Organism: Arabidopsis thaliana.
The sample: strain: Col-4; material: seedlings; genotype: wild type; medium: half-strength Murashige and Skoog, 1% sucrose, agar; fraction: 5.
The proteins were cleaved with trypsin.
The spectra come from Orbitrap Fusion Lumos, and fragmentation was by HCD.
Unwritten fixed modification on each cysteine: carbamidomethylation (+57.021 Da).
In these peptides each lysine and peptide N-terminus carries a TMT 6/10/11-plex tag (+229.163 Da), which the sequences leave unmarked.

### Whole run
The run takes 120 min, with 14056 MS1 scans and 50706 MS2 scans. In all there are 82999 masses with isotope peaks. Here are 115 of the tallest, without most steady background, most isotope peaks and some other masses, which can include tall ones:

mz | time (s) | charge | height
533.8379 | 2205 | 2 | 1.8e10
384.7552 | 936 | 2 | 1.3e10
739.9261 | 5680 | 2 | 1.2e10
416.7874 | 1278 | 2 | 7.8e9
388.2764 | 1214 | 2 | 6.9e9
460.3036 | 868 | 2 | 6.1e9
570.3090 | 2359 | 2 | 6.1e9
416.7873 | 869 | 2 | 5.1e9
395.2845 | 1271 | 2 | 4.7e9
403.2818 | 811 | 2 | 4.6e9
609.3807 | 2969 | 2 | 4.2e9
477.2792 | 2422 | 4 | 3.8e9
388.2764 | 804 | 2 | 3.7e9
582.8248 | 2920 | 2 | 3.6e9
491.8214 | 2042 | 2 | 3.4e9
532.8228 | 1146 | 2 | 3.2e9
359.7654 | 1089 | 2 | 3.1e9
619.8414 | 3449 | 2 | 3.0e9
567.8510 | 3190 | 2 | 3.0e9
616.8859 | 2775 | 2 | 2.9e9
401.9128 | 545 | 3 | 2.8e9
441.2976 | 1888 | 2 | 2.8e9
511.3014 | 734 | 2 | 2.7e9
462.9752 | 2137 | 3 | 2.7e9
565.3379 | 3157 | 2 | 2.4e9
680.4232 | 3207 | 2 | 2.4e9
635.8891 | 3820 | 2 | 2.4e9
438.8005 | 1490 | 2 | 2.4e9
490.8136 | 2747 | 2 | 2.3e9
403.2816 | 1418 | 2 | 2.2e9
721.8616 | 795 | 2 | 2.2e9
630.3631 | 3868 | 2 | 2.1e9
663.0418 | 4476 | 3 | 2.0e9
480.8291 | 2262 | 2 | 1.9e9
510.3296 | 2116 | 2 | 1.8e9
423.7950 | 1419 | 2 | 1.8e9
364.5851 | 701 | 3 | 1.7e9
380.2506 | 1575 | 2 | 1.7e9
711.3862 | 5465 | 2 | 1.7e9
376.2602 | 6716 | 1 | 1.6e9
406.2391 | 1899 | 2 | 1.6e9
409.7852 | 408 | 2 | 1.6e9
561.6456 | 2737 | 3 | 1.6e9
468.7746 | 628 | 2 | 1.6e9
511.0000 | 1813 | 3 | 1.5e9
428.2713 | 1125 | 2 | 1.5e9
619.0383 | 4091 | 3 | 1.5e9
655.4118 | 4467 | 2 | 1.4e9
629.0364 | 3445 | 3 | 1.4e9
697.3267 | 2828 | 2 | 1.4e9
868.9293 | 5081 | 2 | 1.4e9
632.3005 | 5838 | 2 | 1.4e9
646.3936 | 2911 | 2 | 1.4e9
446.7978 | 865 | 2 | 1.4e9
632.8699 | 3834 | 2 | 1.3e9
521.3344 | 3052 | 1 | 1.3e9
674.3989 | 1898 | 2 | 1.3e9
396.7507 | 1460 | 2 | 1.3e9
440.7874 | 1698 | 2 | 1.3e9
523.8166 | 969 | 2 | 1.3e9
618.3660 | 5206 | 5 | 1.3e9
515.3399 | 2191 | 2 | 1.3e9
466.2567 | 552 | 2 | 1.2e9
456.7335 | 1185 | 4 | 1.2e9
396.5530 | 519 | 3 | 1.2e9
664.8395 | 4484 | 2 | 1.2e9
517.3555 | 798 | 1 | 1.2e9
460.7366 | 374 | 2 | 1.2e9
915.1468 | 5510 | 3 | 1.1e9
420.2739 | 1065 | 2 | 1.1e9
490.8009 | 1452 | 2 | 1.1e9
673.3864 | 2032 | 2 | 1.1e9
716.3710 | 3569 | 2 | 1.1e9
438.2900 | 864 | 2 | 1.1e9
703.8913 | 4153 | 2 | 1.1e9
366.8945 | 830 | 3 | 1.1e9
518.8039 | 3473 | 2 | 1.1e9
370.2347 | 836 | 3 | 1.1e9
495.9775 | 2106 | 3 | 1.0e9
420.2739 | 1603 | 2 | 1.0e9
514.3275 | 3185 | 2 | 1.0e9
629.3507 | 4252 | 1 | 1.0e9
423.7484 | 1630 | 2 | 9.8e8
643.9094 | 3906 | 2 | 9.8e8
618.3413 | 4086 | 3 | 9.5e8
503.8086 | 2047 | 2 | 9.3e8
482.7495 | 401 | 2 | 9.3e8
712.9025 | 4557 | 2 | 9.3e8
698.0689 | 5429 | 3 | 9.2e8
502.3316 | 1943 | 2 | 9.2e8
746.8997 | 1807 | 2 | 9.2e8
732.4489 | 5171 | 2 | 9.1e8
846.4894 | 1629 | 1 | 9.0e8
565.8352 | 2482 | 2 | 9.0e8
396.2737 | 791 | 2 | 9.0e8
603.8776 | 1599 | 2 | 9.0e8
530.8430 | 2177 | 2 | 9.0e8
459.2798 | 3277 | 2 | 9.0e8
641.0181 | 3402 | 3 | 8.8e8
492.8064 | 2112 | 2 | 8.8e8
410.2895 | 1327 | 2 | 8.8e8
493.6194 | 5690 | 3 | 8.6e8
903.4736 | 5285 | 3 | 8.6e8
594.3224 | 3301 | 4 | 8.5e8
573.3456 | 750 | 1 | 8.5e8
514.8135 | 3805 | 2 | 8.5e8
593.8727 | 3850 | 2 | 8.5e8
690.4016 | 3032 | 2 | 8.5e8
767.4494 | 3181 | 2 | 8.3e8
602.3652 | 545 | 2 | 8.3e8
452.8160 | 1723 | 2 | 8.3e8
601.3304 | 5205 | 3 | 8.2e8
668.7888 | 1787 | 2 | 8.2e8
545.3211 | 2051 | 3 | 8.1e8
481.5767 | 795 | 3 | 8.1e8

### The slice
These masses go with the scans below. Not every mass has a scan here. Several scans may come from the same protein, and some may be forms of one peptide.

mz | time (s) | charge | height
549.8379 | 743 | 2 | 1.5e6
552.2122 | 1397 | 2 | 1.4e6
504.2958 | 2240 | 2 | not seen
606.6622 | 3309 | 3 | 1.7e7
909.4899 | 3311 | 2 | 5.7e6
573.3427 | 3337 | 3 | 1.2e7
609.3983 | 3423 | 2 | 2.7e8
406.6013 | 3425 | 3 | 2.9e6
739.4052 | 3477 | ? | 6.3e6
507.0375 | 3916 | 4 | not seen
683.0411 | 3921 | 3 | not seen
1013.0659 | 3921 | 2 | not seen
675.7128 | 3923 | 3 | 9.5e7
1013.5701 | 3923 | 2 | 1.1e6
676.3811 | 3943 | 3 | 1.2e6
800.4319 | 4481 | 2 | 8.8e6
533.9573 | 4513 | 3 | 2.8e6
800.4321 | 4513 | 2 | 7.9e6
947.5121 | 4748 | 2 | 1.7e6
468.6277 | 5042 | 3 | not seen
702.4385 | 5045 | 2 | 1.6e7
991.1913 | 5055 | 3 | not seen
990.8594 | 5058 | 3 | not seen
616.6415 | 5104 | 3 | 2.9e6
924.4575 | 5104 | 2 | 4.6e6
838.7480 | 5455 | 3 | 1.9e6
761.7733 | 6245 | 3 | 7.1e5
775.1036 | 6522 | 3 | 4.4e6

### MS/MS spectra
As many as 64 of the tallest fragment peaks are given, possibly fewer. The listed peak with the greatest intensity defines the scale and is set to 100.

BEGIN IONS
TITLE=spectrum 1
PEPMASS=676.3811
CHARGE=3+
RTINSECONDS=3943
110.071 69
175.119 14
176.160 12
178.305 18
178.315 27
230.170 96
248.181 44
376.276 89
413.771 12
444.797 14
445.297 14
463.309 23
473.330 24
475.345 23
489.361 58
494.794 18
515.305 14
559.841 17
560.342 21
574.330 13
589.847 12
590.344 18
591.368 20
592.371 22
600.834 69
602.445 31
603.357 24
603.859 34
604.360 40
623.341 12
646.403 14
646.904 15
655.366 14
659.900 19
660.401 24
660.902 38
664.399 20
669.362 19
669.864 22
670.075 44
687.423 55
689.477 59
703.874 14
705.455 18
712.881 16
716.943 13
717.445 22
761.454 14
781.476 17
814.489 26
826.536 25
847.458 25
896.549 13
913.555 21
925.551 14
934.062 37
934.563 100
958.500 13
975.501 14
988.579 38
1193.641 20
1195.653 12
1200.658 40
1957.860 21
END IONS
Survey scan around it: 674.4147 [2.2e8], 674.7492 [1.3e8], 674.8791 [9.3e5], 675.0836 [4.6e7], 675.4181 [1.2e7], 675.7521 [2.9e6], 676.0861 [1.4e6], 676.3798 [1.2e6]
Matched peaks:
230.17: intact tag
376.28: y1
110.07: H immonium
687.42: y4
814.49: b6
847.46: y5
475.35: y2
669.86: b10(2+)
913.56: b7
1193.64: y8-18
590.34: b9(2+)+i
975.50: y6
515.31: b3
958.50: y6-17
589.85: b9(2+)
Peptide matches: {"LGDVISVHQCPDVK selected as M+2": "high"}

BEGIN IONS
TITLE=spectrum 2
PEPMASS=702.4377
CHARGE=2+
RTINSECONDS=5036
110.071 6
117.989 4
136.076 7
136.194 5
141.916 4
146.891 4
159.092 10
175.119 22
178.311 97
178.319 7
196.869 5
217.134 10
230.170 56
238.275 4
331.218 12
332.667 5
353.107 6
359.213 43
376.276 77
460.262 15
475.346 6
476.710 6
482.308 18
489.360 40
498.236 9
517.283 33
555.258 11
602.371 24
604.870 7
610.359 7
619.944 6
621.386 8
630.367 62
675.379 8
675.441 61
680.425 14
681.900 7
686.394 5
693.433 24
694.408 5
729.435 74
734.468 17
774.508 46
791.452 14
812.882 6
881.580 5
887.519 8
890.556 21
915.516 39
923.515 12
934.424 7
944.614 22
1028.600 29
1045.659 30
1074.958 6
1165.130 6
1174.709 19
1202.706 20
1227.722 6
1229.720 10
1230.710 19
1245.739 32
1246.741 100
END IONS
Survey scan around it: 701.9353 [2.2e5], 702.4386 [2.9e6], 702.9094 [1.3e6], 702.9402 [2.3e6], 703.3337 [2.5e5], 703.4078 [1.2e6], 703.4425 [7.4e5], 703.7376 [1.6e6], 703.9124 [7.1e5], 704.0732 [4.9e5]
Matched peaks:
376.28: y1
729.44: b5
630.37: b4
675.44: y3
230.17: intact tag
774.51: y4
359.21: b1
489.36: y2
915.52: b6
517.28: b3
1045.66: y7
1028.60: b7
693.43: prec-18(2+)
602.37: a4
944.61: y6
460.26: b2
331.22: a1
159.09: W immonium
887.52: a6
Peptide matches: {"ETGIVWLK": "high"}

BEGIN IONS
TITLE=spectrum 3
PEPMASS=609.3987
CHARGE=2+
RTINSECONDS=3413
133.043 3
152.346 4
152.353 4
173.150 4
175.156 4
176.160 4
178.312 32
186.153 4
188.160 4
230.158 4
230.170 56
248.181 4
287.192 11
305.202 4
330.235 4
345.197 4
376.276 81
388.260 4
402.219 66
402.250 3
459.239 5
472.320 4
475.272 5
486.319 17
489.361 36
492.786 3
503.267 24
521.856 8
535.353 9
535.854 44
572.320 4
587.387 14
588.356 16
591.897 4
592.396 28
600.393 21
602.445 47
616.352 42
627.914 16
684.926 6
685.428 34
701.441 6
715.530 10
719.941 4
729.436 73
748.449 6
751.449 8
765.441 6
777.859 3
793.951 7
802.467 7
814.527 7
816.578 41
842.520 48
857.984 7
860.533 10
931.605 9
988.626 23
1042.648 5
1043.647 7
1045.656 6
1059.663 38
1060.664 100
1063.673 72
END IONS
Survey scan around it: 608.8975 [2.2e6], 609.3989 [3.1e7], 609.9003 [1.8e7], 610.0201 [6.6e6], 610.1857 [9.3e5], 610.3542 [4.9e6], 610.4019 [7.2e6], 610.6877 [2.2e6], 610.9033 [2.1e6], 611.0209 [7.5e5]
Matched peaks:
376.28: y1
729.44: b5
402.22: b2
230.17: intact tag
842.52: b6
602.45: y3
616.35: b4
816.58: y5
489.36: y2
503.27: b3
600.39: prec-18(2+)
588.36: a4
287.19: b1
715.53: y4
931.61: y6
814.53: a6
701.44: a5
475.27: a3
Peptide matches: {"GDTILIK": "high"}

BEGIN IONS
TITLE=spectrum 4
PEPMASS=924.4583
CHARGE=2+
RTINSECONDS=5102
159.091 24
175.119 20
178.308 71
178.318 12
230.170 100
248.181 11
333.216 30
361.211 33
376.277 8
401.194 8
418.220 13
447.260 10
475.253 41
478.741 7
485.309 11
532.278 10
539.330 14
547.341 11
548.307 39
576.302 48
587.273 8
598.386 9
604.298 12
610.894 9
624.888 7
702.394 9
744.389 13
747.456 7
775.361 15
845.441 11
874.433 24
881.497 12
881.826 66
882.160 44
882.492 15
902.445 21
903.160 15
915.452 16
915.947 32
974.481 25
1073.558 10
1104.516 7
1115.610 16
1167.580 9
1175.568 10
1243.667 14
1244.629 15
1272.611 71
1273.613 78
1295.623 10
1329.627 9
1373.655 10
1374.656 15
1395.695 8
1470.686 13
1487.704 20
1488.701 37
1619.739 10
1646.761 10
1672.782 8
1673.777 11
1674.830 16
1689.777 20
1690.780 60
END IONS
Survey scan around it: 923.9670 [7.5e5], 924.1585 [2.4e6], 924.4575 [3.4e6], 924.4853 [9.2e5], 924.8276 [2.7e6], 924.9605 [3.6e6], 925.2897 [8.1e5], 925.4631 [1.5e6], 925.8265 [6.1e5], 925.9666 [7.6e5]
Matched peaks:
230.17: intact tag
1273.61: y11+i
1272.61: y11
576.30: b3
475.25: b2
548.31: a3
361.21: b1
915.95: prec-17(2+)
333.22: a1
974.48: b7
159.09: W immonium
874.43: y7
175.12: y1
1487.70: b12
915.45: prec-18(2+)
1244.63: b10
775.36: y6
1374.66: y12+i
1470.69: b12-17
744.39: b5
418.22: y3
604.30: y4
1673.78: b13
845.44: b6
1073.56: b8
447.26: a2
1175.57: y10
1373.66: y12
587.27: y4-17
401.19: y3-17
1104.52: y9
Peptide matches: {"MNTPATEVGNWGWR": "high"}

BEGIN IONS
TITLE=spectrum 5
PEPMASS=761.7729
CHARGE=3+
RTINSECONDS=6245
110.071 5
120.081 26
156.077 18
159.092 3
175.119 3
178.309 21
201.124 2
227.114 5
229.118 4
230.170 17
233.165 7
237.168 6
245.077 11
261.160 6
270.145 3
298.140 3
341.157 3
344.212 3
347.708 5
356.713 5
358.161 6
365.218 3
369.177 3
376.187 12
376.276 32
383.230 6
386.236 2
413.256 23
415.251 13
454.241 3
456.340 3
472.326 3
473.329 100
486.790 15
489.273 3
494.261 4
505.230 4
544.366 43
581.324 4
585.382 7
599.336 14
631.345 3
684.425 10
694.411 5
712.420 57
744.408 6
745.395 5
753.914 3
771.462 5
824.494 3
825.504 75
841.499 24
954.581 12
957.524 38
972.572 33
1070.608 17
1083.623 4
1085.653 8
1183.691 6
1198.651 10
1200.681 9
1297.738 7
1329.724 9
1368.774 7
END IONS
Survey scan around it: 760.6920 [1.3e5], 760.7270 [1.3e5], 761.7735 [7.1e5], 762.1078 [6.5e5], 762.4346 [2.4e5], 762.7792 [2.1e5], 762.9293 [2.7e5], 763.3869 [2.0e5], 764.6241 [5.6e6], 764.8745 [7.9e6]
Matched peaks:
473.33: y2
825.50: b6
712.42: b5
544.37: y3
972.57: b7
376.28: y1
120.08: F immonium
841.50: y6
230.17: intact tag
599.34: b4
415.25: b2
954.58: y7
376.19: int(FID)
245.08: int(DE)
1198.65: y9
684.43: a5
1329.72: b10
1200.68: b9
1085.65: b8
233.17: int(IF-28)
261.16: int(IF)
358.16: int(IDE)
237.17: y2(2+)
694.41: b5-18
505.23: int(FIDE)
1083.62: y8
581.32: b4-18
229.12: int(ID)
344.21: b1
369.18: int(D(-h2o)SIA)
489.27: int(IFID)
298.14: int(ID(-h2o)S)
201.12: int(SI)
Peptide matches: {"NAPSIIFIDEID(-h2o)SIAPK": "low", "NAPSIIFIDEIDS(-h2o)IAPK": "very low"}

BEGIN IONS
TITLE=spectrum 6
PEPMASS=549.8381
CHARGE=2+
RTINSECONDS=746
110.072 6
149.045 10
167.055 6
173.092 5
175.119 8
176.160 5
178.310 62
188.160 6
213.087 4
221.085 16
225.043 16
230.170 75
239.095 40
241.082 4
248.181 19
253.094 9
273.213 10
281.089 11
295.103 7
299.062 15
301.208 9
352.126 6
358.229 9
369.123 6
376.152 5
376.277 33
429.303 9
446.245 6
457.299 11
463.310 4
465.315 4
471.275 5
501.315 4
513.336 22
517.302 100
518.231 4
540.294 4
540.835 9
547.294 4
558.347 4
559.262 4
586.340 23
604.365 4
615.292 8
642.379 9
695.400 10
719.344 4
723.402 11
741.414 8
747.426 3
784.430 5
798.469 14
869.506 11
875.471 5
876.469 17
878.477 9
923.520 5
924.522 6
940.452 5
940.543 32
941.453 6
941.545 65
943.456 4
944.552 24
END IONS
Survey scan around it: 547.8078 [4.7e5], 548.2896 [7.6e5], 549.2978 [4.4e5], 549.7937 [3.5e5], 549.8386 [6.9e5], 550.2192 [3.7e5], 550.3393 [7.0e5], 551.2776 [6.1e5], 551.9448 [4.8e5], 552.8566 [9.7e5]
Matched peaks: no ion series assigned
Peptide matches: unidentified

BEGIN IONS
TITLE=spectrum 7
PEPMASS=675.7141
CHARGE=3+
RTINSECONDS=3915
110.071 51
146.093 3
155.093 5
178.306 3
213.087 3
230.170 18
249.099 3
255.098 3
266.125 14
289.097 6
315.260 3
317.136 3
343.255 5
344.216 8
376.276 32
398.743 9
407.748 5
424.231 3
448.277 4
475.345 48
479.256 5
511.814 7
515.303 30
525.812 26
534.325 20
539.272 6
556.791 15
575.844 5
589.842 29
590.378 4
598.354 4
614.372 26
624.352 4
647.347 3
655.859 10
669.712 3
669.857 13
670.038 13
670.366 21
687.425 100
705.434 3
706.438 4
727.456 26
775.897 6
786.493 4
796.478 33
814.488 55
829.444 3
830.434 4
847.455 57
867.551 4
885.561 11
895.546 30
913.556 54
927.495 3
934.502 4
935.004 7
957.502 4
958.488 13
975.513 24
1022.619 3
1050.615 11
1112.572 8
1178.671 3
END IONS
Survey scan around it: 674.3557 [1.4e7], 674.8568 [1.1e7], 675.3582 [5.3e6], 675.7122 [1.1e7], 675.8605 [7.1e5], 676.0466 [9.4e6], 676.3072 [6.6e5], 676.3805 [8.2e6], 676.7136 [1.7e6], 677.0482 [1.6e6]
Matched peaks:
687.43: y4
847.46: y5
814.49: b6
913.56: b7
110.07: H immonium
475.35: y2
796.48: b6-18
376.28: y1
895.55: b7-18
515.30: b3
589.84: b9(2+)
614.37: b4
525.81: b8(2+)
727.46: b5
975.51: y6
230.17: intact tag
556.79: y7(2+)
266.13: int(HQ)
670.04: prec-17(3+)
669.86: b10(2+)
958.49: y6-17
1050.62: b8
885.56: a7
344.22: y4(2+)
1112.57: y7
775.90: b12(2+)
289.10: int(QC)
479.26: y6-18(2+)
343.26: b1
830.43: y5-17
957.50: y6-18
786.49: a6
315.26: a1
1022.62: a8
213.09: int(PD)
424.23: y5(2+)
829.44: y5-18
669.71: prec-18(3+)
1178.67: b9
Peptide matches: {"LGDVISVHQCPDVK": "high"}

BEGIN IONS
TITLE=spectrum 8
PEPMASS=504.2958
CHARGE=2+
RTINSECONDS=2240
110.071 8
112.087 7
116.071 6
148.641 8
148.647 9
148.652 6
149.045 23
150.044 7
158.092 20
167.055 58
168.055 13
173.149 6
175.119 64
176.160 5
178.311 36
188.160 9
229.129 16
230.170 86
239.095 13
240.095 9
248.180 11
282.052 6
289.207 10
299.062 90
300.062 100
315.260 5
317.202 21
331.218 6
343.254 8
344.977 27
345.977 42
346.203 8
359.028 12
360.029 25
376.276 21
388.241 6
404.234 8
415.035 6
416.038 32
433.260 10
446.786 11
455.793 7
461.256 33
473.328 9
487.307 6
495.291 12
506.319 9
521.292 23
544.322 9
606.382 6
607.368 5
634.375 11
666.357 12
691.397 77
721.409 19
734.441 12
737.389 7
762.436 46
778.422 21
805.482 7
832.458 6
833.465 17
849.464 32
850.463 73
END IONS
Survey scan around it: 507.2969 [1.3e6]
Matched peaks:
230.17: intact tag
691.40: b5
175.12: y1
762.44: b6
521.29: b3
317.20: b1
158.09: y1-17
833.47: b7
229.13: y2-17
495.29: prec-18(2+)
734.44: a6
634.38: b4
289.21: a1
544.32: y6
346.20: y7(2+)
112.09: R-17 immonium
805.48: a7
606.38: a4
Peptide matches: {"SFGLGAAR": "fairly high"}

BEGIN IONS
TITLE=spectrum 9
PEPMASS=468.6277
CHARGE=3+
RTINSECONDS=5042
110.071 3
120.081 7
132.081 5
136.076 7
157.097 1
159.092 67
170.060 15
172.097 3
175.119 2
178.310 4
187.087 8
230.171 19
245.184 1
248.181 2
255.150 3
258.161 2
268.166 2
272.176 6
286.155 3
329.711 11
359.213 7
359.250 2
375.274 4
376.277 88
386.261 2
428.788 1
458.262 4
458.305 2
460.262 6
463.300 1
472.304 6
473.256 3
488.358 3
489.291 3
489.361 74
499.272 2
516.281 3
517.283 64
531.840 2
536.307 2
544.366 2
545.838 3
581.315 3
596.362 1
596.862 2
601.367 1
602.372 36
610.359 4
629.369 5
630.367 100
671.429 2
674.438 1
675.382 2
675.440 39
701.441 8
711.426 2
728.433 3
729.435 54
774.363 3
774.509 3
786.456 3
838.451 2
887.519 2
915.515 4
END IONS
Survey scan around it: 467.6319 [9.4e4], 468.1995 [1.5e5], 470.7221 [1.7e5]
Same neutral mass as scan 2, in a different charge state and at about the same time. Shared peaks include scan 2's b3, b4, b5, b6, y1, y2, y3 and y4.
Matched peaks:
630.37: b4
376.28: y1
489.36: y2
159.09: W immonium
517.28: b3
729.44: b5
675.44: y3
602.37: a4
230.17: intact tag
329.71: y3-17(2+)
701.44: a5
359.21: b1
460.26: b2
915.52: b6
286.16: int(VW)
774.51: y4
489.29: a3
887.52: a6
258.16: int(VW-28)
359.25: y1-17
711.43: b5-18
499.27: b3-18
245.18: y2(2+)
Peptide matches: {"ETGIVWLK": "high"}

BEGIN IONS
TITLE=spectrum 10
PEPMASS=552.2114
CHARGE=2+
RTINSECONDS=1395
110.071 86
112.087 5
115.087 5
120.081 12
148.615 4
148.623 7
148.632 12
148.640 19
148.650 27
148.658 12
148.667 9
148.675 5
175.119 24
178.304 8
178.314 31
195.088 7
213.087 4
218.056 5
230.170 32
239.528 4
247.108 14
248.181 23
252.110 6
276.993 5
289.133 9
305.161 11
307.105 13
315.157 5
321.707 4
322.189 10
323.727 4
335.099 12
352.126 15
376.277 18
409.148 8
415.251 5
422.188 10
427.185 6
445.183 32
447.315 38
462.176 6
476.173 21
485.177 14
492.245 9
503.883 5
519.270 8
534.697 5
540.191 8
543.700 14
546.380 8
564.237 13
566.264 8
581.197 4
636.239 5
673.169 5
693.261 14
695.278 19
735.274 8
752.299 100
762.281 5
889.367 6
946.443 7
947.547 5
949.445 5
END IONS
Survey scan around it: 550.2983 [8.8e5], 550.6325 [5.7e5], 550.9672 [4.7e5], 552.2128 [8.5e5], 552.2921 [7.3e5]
Matched peaks: no ion series assigned
Peptide matches: unknown

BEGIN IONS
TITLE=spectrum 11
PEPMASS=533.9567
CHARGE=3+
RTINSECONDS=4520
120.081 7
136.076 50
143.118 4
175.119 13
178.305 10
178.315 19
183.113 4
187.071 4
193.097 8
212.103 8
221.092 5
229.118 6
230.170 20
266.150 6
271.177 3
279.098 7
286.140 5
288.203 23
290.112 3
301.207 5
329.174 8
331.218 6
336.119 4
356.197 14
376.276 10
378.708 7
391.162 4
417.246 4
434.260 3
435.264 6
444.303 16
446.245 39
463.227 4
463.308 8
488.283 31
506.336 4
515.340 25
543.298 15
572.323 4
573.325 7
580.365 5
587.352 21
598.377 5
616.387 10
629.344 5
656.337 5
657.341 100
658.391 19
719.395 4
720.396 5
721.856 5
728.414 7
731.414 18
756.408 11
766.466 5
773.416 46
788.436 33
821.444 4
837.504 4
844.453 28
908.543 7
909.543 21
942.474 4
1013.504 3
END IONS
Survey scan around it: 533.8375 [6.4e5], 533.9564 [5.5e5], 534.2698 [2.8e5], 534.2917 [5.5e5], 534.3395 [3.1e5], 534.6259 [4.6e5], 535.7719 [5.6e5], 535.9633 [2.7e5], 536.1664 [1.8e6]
Matched peaks:
657.34: b4
773.42: y7
446.25: b2
488.28: y4
844.45: y8
288.20: y2
587.35: y5
230.17: intact tag
658.39: y6
543.30: b3
175.12: y1
756.41: b5
212.10: int(PN)
728.41: a5
331.22: b1
629.34: a4
286.14: int(VAD)
942.47: b7
417.25: y3
187.07: int(AD)
1013.50: b8
271.18: y2-17
Peptide matches: {"TDPNVADAVAELR": "high"}

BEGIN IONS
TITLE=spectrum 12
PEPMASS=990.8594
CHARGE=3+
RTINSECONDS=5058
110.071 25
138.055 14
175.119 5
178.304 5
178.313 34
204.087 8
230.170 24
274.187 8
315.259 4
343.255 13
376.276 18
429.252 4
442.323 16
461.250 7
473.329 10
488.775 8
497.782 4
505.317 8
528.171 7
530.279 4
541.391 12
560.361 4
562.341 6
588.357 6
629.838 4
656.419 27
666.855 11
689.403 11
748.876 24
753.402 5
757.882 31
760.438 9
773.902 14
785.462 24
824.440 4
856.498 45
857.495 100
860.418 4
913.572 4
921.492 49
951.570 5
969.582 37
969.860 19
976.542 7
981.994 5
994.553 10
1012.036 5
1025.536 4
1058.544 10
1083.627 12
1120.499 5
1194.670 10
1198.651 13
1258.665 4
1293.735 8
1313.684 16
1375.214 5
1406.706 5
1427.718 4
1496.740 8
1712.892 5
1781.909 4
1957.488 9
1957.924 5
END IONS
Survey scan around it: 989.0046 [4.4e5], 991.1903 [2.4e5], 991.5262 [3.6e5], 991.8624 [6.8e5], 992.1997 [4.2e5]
Matched peaks:
857.50: y6-64
921.49: y6
856.50: b6
969.58: b7
656.42: b4
110.07: H immonium
785.46: b5
230.17: intact tag
376.28: y1
442.32: b2
1313.68: b10
343.26: b1
1198.65: b9
541.39: b3
1083.63: b8
689.40: y4-64
994.55: y7-64
1194.67: y9-64
1058.54: y7
760.44: y5-64
1496.74: b12-18
1293.74: y10-64
505.32: y2
461.25: y6(2+)
588.36: y3-64
951.57: b7-18
753.40: y4
1712.89: b14
1025.54: b17(2+)
429.25: y6-64(2+)
824.44: y5
1781.91: b15-18
1427.72: b11
1258.67: y9
629.84: y9(2+)
315.26: a1
Peptide matches: {"LVVDEAINDDNSVVSLHPATM(ox)EK": "fairly high", "LVVDEAINDDNSVVSLHPSTMEK": "very low"}

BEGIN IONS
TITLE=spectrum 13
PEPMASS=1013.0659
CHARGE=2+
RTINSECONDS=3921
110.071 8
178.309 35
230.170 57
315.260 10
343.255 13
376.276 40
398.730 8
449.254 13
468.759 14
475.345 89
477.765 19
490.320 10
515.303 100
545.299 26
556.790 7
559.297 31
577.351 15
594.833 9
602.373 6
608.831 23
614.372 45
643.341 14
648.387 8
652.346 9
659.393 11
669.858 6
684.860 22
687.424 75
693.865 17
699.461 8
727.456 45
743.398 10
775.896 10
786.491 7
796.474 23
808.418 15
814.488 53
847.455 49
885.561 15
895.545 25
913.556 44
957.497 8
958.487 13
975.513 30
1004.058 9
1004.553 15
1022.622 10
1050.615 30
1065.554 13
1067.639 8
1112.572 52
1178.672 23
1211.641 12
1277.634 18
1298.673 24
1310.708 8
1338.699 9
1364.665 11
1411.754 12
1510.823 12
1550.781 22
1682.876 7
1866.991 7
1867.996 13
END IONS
Same neutral mass as scan 7, in a different charge state and at about the same time. Recurring here: that scan's b12(2+), y1, y2, y4, y5, y6, y7 and y7(2+).
Matched peaks:
515.30: b3
475.35: y2
687.42: y4
230.17: intact tag
814.49: b6
1112.57: y7
847.46: y5
614.37: b4
727.46: b5
913.56: b7
376.28: y1
1050.62: b8
975.51: y6
895.55: b7-18
1298.67: y9
1178.67: b9
796.47: b6-18
1550.78: b12
885.56: a7
1004.55: prec-17(2+)
343.26: b1
958.49: y6-17
1411.75: y10
1510.82: y11
1211.64: y8
775.90: b12(2+)
315.26: a1
1022.62: a8
1338.70: b10
1004.06: prec-18(2+)
110.07: H immonium
957.50: y6-18
699.46: a5
1310.71: a10
556.79: y7(2+)
1682.88: y13
786.49: a6
669.86: b10(2+)
Peptide matches: {"LGDVISVHQCPDVK": "high"}
Apparently also in the isolation window: STLAGHTGYVSTVAVSPDGSLCASGGK, charge 3, m/z 1013.19; its peaks: y3 490.32, y4 577.35, b4 602.37, y5 648.39, b5 659.39, y6 808.42, y9 1065.55, y11 1277.63, y12 1364.67

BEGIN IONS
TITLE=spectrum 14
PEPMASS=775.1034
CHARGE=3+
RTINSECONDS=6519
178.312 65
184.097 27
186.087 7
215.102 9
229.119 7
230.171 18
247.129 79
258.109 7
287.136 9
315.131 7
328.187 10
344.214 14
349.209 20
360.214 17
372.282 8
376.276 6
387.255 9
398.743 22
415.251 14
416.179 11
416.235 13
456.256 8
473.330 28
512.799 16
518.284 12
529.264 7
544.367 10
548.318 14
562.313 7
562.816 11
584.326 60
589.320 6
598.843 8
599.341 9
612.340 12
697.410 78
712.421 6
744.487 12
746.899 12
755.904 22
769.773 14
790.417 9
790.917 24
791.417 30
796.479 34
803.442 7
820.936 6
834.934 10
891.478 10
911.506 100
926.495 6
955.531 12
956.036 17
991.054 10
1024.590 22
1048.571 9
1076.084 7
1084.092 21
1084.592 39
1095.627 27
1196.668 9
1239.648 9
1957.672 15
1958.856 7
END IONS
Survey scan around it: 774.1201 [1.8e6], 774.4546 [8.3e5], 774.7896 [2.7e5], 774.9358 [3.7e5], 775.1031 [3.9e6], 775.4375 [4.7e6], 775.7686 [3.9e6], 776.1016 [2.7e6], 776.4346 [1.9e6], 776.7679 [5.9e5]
Matched peaks:
473.33: y2
230.17: intact tag
415.25: b2
344.21: b1
744.49: y5
544.37: y3
599.34: b4
387.26: a2
562.31: y8(2+)
712.42: b5
376.28: y1
Peptide matches: {"NAPSIIFIDEIDSIAPK with a sodium ion in place of a proton (+21.982 Da); the site is not settled": "low"}

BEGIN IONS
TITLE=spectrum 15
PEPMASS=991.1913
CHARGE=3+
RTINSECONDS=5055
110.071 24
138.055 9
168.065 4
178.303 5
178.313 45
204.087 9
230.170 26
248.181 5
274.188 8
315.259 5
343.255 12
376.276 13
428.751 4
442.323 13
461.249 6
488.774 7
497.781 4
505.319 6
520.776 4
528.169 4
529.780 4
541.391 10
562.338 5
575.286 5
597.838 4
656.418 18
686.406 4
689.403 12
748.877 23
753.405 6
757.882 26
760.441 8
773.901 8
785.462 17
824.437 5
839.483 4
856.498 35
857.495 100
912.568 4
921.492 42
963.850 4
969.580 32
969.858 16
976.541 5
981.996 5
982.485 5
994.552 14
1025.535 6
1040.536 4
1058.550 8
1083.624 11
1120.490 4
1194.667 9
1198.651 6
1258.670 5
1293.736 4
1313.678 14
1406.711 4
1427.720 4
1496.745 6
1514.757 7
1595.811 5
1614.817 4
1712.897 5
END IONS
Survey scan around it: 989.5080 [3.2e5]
Matched peaks:
857.50: y6-64
921.49: y6
856.50: b6
969.58: b7
230.17: intact tag
110.07: H immonium
656.42: b4
785.46: b5
994.55: y7-64
1313.68: b10
376.28: y1
442.32: b2
689.40: y4-64
343.26: b1
1083.62: b8
541.39: b3
1194.67: y9-64
760.44: y5-64
1058.55: y7
1514.76: b12
505.32: y2
1198.65: b9
1025.54: b17(2+)
1496.75: b12-18
753.41: y4
461.25: y6(2+)
315.26: a1
824.44: y5
1258.67: y9
1595.81: b13-18
1712.90: b14
529.78: y7(2+)
1293.74: y10-64
1040.54: y7-18
1427.72: b11
520.78: y7-18(2+)
497.78: y7-64(2+)
Peptide matches: {"LVVDEAINDDNSVVSLHPATM(ox)EK selected as M+1": "fairly high"}

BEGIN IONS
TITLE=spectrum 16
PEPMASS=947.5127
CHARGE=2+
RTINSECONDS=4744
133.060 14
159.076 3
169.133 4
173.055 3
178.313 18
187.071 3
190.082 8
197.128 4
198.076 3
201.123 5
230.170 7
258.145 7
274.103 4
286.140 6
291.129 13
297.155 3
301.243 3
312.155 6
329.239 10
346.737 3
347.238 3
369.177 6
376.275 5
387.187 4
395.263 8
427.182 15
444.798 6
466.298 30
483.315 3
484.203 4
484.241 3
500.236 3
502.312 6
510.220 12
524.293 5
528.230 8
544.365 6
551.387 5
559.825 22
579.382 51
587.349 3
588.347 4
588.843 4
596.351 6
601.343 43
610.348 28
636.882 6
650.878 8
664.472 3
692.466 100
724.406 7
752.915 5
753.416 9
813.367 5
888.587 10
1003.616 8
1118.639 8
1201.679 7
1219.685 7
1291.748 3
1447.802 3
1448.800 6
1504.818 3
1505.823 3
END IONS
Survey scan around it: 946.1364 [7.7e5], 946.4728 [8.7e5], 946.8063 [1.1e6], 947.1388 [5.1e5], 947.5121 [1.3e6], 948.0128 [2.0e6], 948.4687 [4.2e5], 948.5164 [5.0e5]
Matched peaks:
692.47: b4
579.38: b3
601.34: b9-18(2+)
466.30: b2
610.35: b9(2+)
559.83: b8(2+)
427.18: int(PVDD)
133.06: y1
291.13: y3
329.24: b1
888.59: b6
753.42: b12(2+)+i
190.08: y2
1118.64: b8
650.88: b10-18(2+)
1003.62: b7
528.23: int(PVDDT)
1219.69: b9
724.41: b11(2+)
258.15: int(GVT)
230.17: intact tag
1201.68: b9-18
286.14: int(VEG)
312.16: int(PVD)
752.92: b12(2+)
551.39: a3
201.12: int(TV)
169.13: int(PV-28)
387.19: int(TVEG)
274.10: y3-17
197.13: int(PV)
173.06: y2-17
1505.82: b12+i
159.08: int(TG)
1447.80: b11
187.07: int(EG)
301.24: a1
664.47: a4
1504.82: b12
Peptide matches: {"VHILPVDDTVEGVTGN": "high"}

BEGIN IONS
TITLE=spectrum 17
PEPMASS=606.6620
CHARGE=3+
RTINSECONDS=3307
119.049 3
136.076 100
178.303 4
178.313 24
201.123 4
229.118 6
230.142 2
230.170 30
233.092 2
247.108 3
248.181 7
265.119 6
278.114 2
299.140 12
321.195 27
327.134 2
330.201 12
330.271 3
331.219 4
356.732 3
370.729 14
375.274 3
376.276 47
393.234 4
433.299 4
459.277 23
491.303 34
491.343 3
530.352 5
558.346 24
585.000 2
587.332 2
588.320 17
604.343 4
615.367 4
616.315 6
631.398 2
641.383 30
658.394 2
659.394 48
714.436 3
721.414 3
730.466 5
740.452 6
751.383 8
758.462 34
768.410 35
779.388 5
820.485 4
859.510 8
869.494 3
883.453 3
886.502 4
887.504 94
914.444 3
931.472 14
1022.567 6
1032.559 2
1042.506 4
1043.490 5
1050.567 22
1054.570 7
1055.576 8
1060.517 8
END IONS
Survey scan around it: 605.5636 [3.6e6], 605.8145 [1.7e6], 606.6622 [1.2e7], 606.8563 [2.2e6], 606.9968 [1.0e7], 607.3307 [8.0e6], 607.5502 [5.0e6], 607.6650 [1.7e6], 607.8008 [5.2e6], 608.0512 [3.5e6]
Matched peaks:
136.08: Y immonium
887.50: b6
659.39: b4
376.28: y1
768.41: y4
758.46: b5
491.30: y2
641.38: b4-18
230.17: intact tag
558.35: b3
459.28: b2
1050.57: b7
588.32: y3-17
931.47: y5
299.14: int(YY-28)
859.51: a6
1060.52: y6
751.38: y4-17
229.12: int(VE)
740.45: b5-18
1022.57: a7
1043.49: y6-17
730.47: a5
530.35: a3
1042.51: y6-18
201.12: int(VT)
331.22: b1
914.44: y5-17
869.49: b6-18
1032.56: b7-18
587.33: y3-18
631.40: a4
327.13: int(YY)
278.11: int(YN)
Peptide matches: {"TQVTVEYYNDK": "high"}

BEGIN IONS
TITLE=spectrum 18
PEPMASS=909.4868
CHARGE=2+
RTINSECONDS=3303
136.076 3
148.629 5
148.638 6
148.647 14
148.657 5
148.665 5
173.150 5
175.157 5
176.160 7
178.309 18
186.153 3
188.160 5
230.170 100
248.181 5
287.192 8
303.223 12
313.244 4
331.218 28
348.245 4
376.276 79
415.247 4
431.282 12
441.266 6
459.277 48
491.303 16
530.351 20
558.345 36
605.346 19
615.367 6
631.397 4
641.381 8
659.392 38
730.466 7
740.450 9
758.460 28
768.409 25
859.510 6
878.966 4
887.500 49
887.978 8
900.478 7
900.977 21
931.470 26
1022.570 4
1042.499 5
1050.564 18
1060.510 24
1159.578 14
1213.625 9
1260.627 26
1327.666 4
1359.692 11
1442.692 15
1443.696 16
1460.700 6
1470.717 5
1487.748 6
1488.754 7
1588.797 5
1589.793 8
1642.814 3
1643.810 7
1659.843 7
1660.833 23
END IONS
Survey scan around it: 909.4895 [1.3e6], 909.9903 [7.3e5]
The same neutral mass as scan 17, in a different charge state and at about the same time. Shared peaks include scan 17's b5, b6, b7, y1, y2, y4, y5 and y6.
Matched peaks:
230.17: intact tag
376.28: y1
887.50: b6
459.28: b2
659.39: b4
558.35: b3
331.22: b1
758.46: b5
1260.63: y8
931.47: y5
768.41: y4
1060.51: y6
900.98: prec-17(2+)
530.35: a3
605.35: y3
1050.56: b7
1443.70: b10+i
491.30: y2
1442.69: b10
1159.58: y7
431.28: a2
303.22: a1
1359.69: y9
740.45: b5-18
1213.63: b8
641.38: b4-18
730.47: a5
1488.75: y10+i
900.48: prec-18(2+)
441.27: b2-18
859.51: a6
1487.75: y10
1470.72: y10-17
1042.50: y6-18
1022.57: a7
1327.67: b9
631.40: a4
136.08: Y immonium
Peptide matches: {"TQVTVEYYNDK": "high"}

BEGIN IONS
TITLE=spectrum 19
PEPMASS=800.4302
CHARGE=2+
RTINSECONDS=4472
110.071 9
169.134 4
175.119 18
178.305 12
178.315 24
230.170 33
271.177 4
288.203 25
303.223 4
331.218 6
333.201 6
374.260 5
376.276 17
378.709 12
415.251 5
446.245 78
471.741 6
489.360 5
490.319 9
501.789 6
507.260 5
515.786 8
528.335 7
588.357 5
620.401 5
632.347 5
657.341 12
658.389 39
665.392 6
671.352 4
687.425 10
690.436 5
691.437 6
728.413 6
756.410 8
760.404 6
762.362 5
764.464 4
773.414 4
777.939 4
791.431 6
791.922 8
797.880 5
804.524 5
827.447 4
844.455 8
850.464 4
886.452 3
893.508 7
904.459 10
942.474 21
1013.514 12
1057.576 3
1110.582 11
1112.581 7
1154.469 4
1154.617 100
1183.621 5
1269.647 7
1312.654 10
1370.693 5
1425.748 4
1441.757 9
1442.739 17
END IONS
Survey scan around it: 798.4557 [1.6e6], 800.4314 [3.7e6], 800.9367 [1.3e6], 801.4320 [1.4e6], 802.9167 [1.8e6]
The same neutral mass as scan 11, in a different charge state. Recurring here: scan 11's b5, b7, b8, y1, y2, y6, y7 and y8.
Matched peaks:
1154.62: y11
446.25: b2
658.39: y6
230.17: intact tag
288.20: y2
942.47: b7
175.12: y1
657.34: b4
1013.51: b8
1312.65: b11
791.92: prec-17(2+)
844.46: y8
756.41: b5
1269.65: y12
1112.58: b9
331.22: b1
728.41: a5
791.43: prec-18(2+)
1183.62: b10
827.45: b6
303.22: a1
271.18: y2-17
1425.75: b12
773.41: y7
Peptide matches: {"TDPNVADAVAELR": "high"}

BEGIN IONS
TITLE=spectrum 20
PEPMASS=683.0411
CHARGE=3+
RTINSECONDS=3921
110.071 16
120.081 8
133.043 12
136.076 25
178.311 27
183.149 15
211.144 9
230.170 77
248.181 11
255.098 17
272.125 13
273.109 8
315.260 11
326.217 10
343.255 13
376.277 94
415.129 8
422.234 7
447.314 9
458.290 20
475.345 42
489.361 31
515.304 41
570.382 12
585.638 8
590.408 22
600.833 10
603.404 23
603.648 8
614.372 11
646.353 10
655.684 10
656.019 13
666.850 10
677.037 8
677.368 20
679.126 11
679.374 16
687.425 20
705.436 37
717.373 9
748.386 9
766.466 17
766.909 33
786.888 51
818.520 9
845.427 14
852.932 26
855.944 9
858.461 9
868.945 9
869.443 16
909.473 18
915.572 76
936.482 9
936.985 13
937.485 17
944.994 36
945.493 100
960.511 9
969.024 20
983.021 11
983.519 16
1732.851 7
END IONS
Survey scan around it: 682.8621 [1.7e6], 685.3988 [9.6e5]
Matched peaks:
376.28: y1
230.17: intact tag
786.89: b12(2+)
475.35: y2
515.30: b3
766.91: y11(2+)
852.93: y13(2+)
677.37: prec-17(3+)
869.44: y5
110.07: H immonium
343.26: b1
272.13: int(GDV)
133.04: C(cam) immonium
315.26: a1
614.37: b4
717.37: y10(2+)
677.04: prec-18(3+)
Peptide matches: {"LGDVISVHQCPDVK plus a sodium ion in place of a proton (+21.982 Da), site not determined": "low"}

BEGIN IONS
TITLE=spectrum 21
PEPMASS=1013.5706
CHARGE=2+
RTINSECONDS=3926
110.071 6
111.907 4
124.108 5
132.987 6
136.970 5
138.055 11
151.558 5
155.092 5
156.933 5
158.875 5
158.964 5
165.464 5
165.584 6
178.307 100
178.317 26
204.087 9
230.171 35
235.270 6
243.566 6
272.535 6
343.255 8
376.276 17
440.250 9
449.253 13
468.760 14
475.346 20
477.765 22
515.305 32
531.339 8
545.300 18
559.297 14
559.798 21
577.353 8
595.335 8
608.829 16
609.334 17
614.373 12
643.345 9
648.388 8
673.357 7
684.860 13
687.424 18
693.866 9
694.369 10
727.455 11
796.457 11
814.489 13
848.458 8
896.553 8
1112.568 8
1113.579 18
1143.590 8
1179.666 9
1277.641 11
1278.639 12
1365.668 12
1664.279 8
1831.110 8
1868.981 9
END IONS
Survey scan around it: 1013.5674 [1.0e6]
Matched peaks:
230.17: intact tag
515.31: b3
475.35: y2
687.42: y4
1113.58: y7+i
376.28: y1
814.49: b6
614.37: b4
727.46: b5
1112.57: y7
343.26: b1
110.07: H immonium
Peptide matches: {"LGDVISVHQCPDVK selected as M+1": "high"}

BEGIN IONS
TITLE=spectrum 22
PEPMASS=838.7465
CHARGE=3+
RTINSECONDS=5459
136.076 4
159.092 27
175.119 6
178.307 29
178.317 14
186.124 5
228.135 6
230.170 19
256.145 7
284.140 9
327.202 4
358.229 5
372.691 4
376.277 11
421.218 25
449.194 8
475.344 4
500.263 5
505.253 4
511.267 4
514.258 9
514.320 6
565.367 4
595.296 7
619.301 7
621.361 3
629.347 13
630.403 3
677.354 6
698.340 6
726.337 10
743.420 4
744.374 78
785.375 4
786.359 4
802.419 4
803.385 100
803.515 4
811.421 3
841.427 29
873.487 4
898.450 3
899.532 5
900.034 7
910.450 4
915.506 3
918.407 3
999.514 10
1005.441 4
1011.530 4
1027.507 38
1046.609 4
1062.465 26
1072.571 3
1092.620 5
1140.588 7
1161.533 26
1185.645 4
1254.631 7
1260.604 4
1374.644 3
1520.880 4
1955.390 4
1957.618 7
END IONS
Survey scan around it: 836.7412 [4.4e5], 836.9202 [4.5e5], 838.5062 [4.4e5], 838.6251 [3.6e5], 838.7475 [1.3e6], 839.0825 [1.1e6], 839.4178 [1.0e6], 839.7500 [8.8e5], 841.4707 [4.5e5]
Matched peaks:
803.39: y8
744.37: b5
1027.51: b7
841.43: b6
159.09: W immonium
1062.47: y11
1161.53: y12
230.17: intact tag
629.35: b4
999.51: a7
284.14: int(PW)
449.19: y4
619.30: y6
1140.59: b8
1254.63: b9
256.15: int(PW-28)
175.12: y1
228.14: int(LN)
514.32: b3
358.23: b1
786.36: y8-17
1005.44: y10
511.27: int(PWLN)
1260.60: y13
327.20: int(LNV)
785.38: y8-18
1374.64: y14
918.41: y9
Peptide matches: {"QGVDDPWLNVVGSDPSGLGCGR": "high"}

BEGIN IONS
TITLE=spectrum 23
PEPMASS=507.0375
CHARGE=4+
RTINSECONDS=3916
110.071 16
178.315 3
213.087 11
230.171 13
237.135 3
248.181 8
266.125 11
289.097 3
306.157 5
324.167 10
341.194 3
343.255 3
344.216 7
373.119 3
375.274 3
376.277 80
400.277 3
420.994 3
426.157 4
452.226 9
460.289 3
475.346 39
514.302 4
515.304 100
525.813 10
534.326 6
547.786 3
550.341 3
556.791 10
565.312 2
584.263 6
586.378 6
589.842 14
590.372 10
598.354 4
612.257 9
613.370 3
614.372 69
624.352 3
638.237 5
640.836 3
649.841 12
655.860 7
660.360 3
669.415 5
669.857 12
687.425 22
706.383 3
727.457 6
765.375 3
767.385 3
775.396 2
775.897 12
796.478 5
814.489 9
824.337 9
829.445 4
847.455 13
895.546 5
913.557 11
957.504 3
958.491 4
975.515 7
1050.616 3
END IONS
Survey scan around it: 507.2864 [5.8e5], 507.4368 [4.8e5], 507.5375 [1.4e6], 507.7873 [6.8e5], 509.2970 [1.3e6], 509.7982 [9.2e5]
Same neutral mass as scan 7, in a different charge state and at about the same time. The peaks in common include that scan's b12(2+), y1, y2, y4, y4(2+), y5, y6 and y7(2+).
Matched peaks:
515.30: b3
376.28: y1
614.37: b4
475.35: y2
687.43: y4
110.07: H immonium
589.84: b9(2+)
847.46: y5
230.17: intact tag
649.84: y9(2+)
775.90: b12(2+)
669.86: b10(2+)
213.09: int(PD)
266.13: int(HQ)
913.56: b7
556.79: y7(2+)
324.17: int(SVH)
590.37: y3
525.81: b8(2+)
814.49: b6
452.23: int(SVHQ)
344.22: y4(2+)
975.52: y6
727.46: b5
586.38: a4
895.55: b7-18
306.16: int(SVH-18)
669.42: y4-18
796.48: b6-18
958.49: y6-17
829.45: y5-18
426.16: int(HQC)
1050.62: b8
400.28: b2
706.38: y10(2+)
289.10: int(QC)
957.50: y6-18
237.14: int(VH)
640.84: y9-18(2+)
343.26: b1
547.79: y7-18(2+)
767.39: b12-17(2+)
373.12: int(CPD)
Peptide matches: {"LGDVISVHQCPDVK": "high"}

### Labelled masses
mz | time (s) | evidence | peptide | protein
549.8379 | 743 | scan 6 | unassigned | -
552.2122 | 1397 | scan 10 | unassigned | -
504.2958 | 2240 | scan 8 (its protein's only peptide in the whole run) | SFGLGAAR | RANGAP2 (rests on one peptide)
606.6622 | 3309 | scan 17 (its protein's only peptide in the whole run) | TQVTVEYYNDK | SAM1 (rests on one peptide)
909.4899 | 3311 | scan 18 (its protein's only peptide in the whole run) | TQVTVEYYNDK | SAM1 (rests on one peptide)
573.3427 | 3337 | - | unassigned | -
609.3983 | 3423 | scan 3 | GDTILIK | CDC48A (or a close relative)
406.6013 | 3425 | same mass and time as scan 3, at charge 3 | GDTILIK | CDC48A (or a close relative)
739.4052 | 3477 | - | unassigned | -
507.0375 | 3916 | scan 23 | LGDVISVHQCPDVK | CDC48A (or a close relative)
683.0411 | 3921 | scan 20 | LGDVISVHQCPDVK plus a sodium ion in place of a proton (+21.982 Da), site not determined (only a guess) | CDC48A (or a close relative), if the peptide is right
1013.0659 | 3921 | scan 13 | LGDVISVHQCPDVK | CDC48A (or a close relative)
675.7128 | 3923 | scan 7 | LGDVISVHQCPDVK | CDC48A (or a close relative)
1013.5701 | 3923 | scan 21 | LGDVISVHQCPDVK selected as M+1 | CDC48A (or a close relative)
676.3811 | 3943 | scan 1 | LGDVISVHQCPDVK selected as M+2 | CDC48A (or a close relative)
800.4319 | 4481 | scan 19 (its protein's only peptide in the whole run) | TDPNVADAVAELR | PSB27-1 (rests on one peptide)
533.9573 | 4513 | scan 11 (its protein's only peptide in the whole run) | TDPNVADAVAELR | PSB27-1 (rests on one peptide)
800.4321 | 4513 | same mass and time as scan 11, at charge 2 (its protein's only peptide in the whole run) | TDPNVADAVAELR | PSB27-1 (rests on one peptide)
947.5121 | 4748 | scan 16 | VHILPVDDTVEGVTGN | CDC48A (or a close relative)
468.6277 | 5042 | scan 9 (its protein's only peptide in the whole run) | ETGIVWLK | hypothetical protein (A0A178WAJ6) (rests on one peptide)
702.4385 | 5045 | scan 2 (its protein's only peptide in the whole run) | ETGIVWLK | hypothetical protein (A0A178WAJ6) (rests on one peptide)
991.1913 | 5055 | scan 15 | LVVDEAINDDNSVVSLHPATM(ox)EK selected as M+1 | CDC48A
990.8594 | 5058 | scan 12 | LVVDEAINDDNSVVSLHPATM(ox)EK | CDC48A
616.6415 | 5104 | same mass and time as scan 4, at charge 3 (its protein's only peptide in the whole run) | MNTPATEVGNWGWR | DPE1 (rests on one peptide)
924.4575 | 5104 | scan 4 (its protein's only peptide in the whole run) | MNTPATEVGNWGWR | DPE1 (rests on one peptide)
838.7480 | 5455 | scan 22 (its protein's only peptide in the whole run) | QGVDDPWLNVVGSDPSGLGCGR | CXE7 (rests on one peptide)
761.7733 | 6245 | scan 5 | NAPSIIFIDEID(-h2o)SIAPK (site uncertain) | CDC48A (or a close relative)
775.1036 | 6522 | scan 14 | NAPSIIFIDEIDSIAPK with a sodium ion in place of a proton (+21.982 Da); the site is not settled (only a guess) | CDC48A (or a close relative), if the peptide is right

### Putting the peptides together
- Scans 1, 3, 5, 7, 12, 13, 15, 16, 21 and 23: 5 peptides of Cell division control protein 48 homolog A (CDC48A, P54609). These scans cover residues 30-52, 58-64, 100-113, 118-133 and 299-315 of its 809 residues. 4 of the peptides could also come from a close relative. Scans 14 and 20 may belong here too.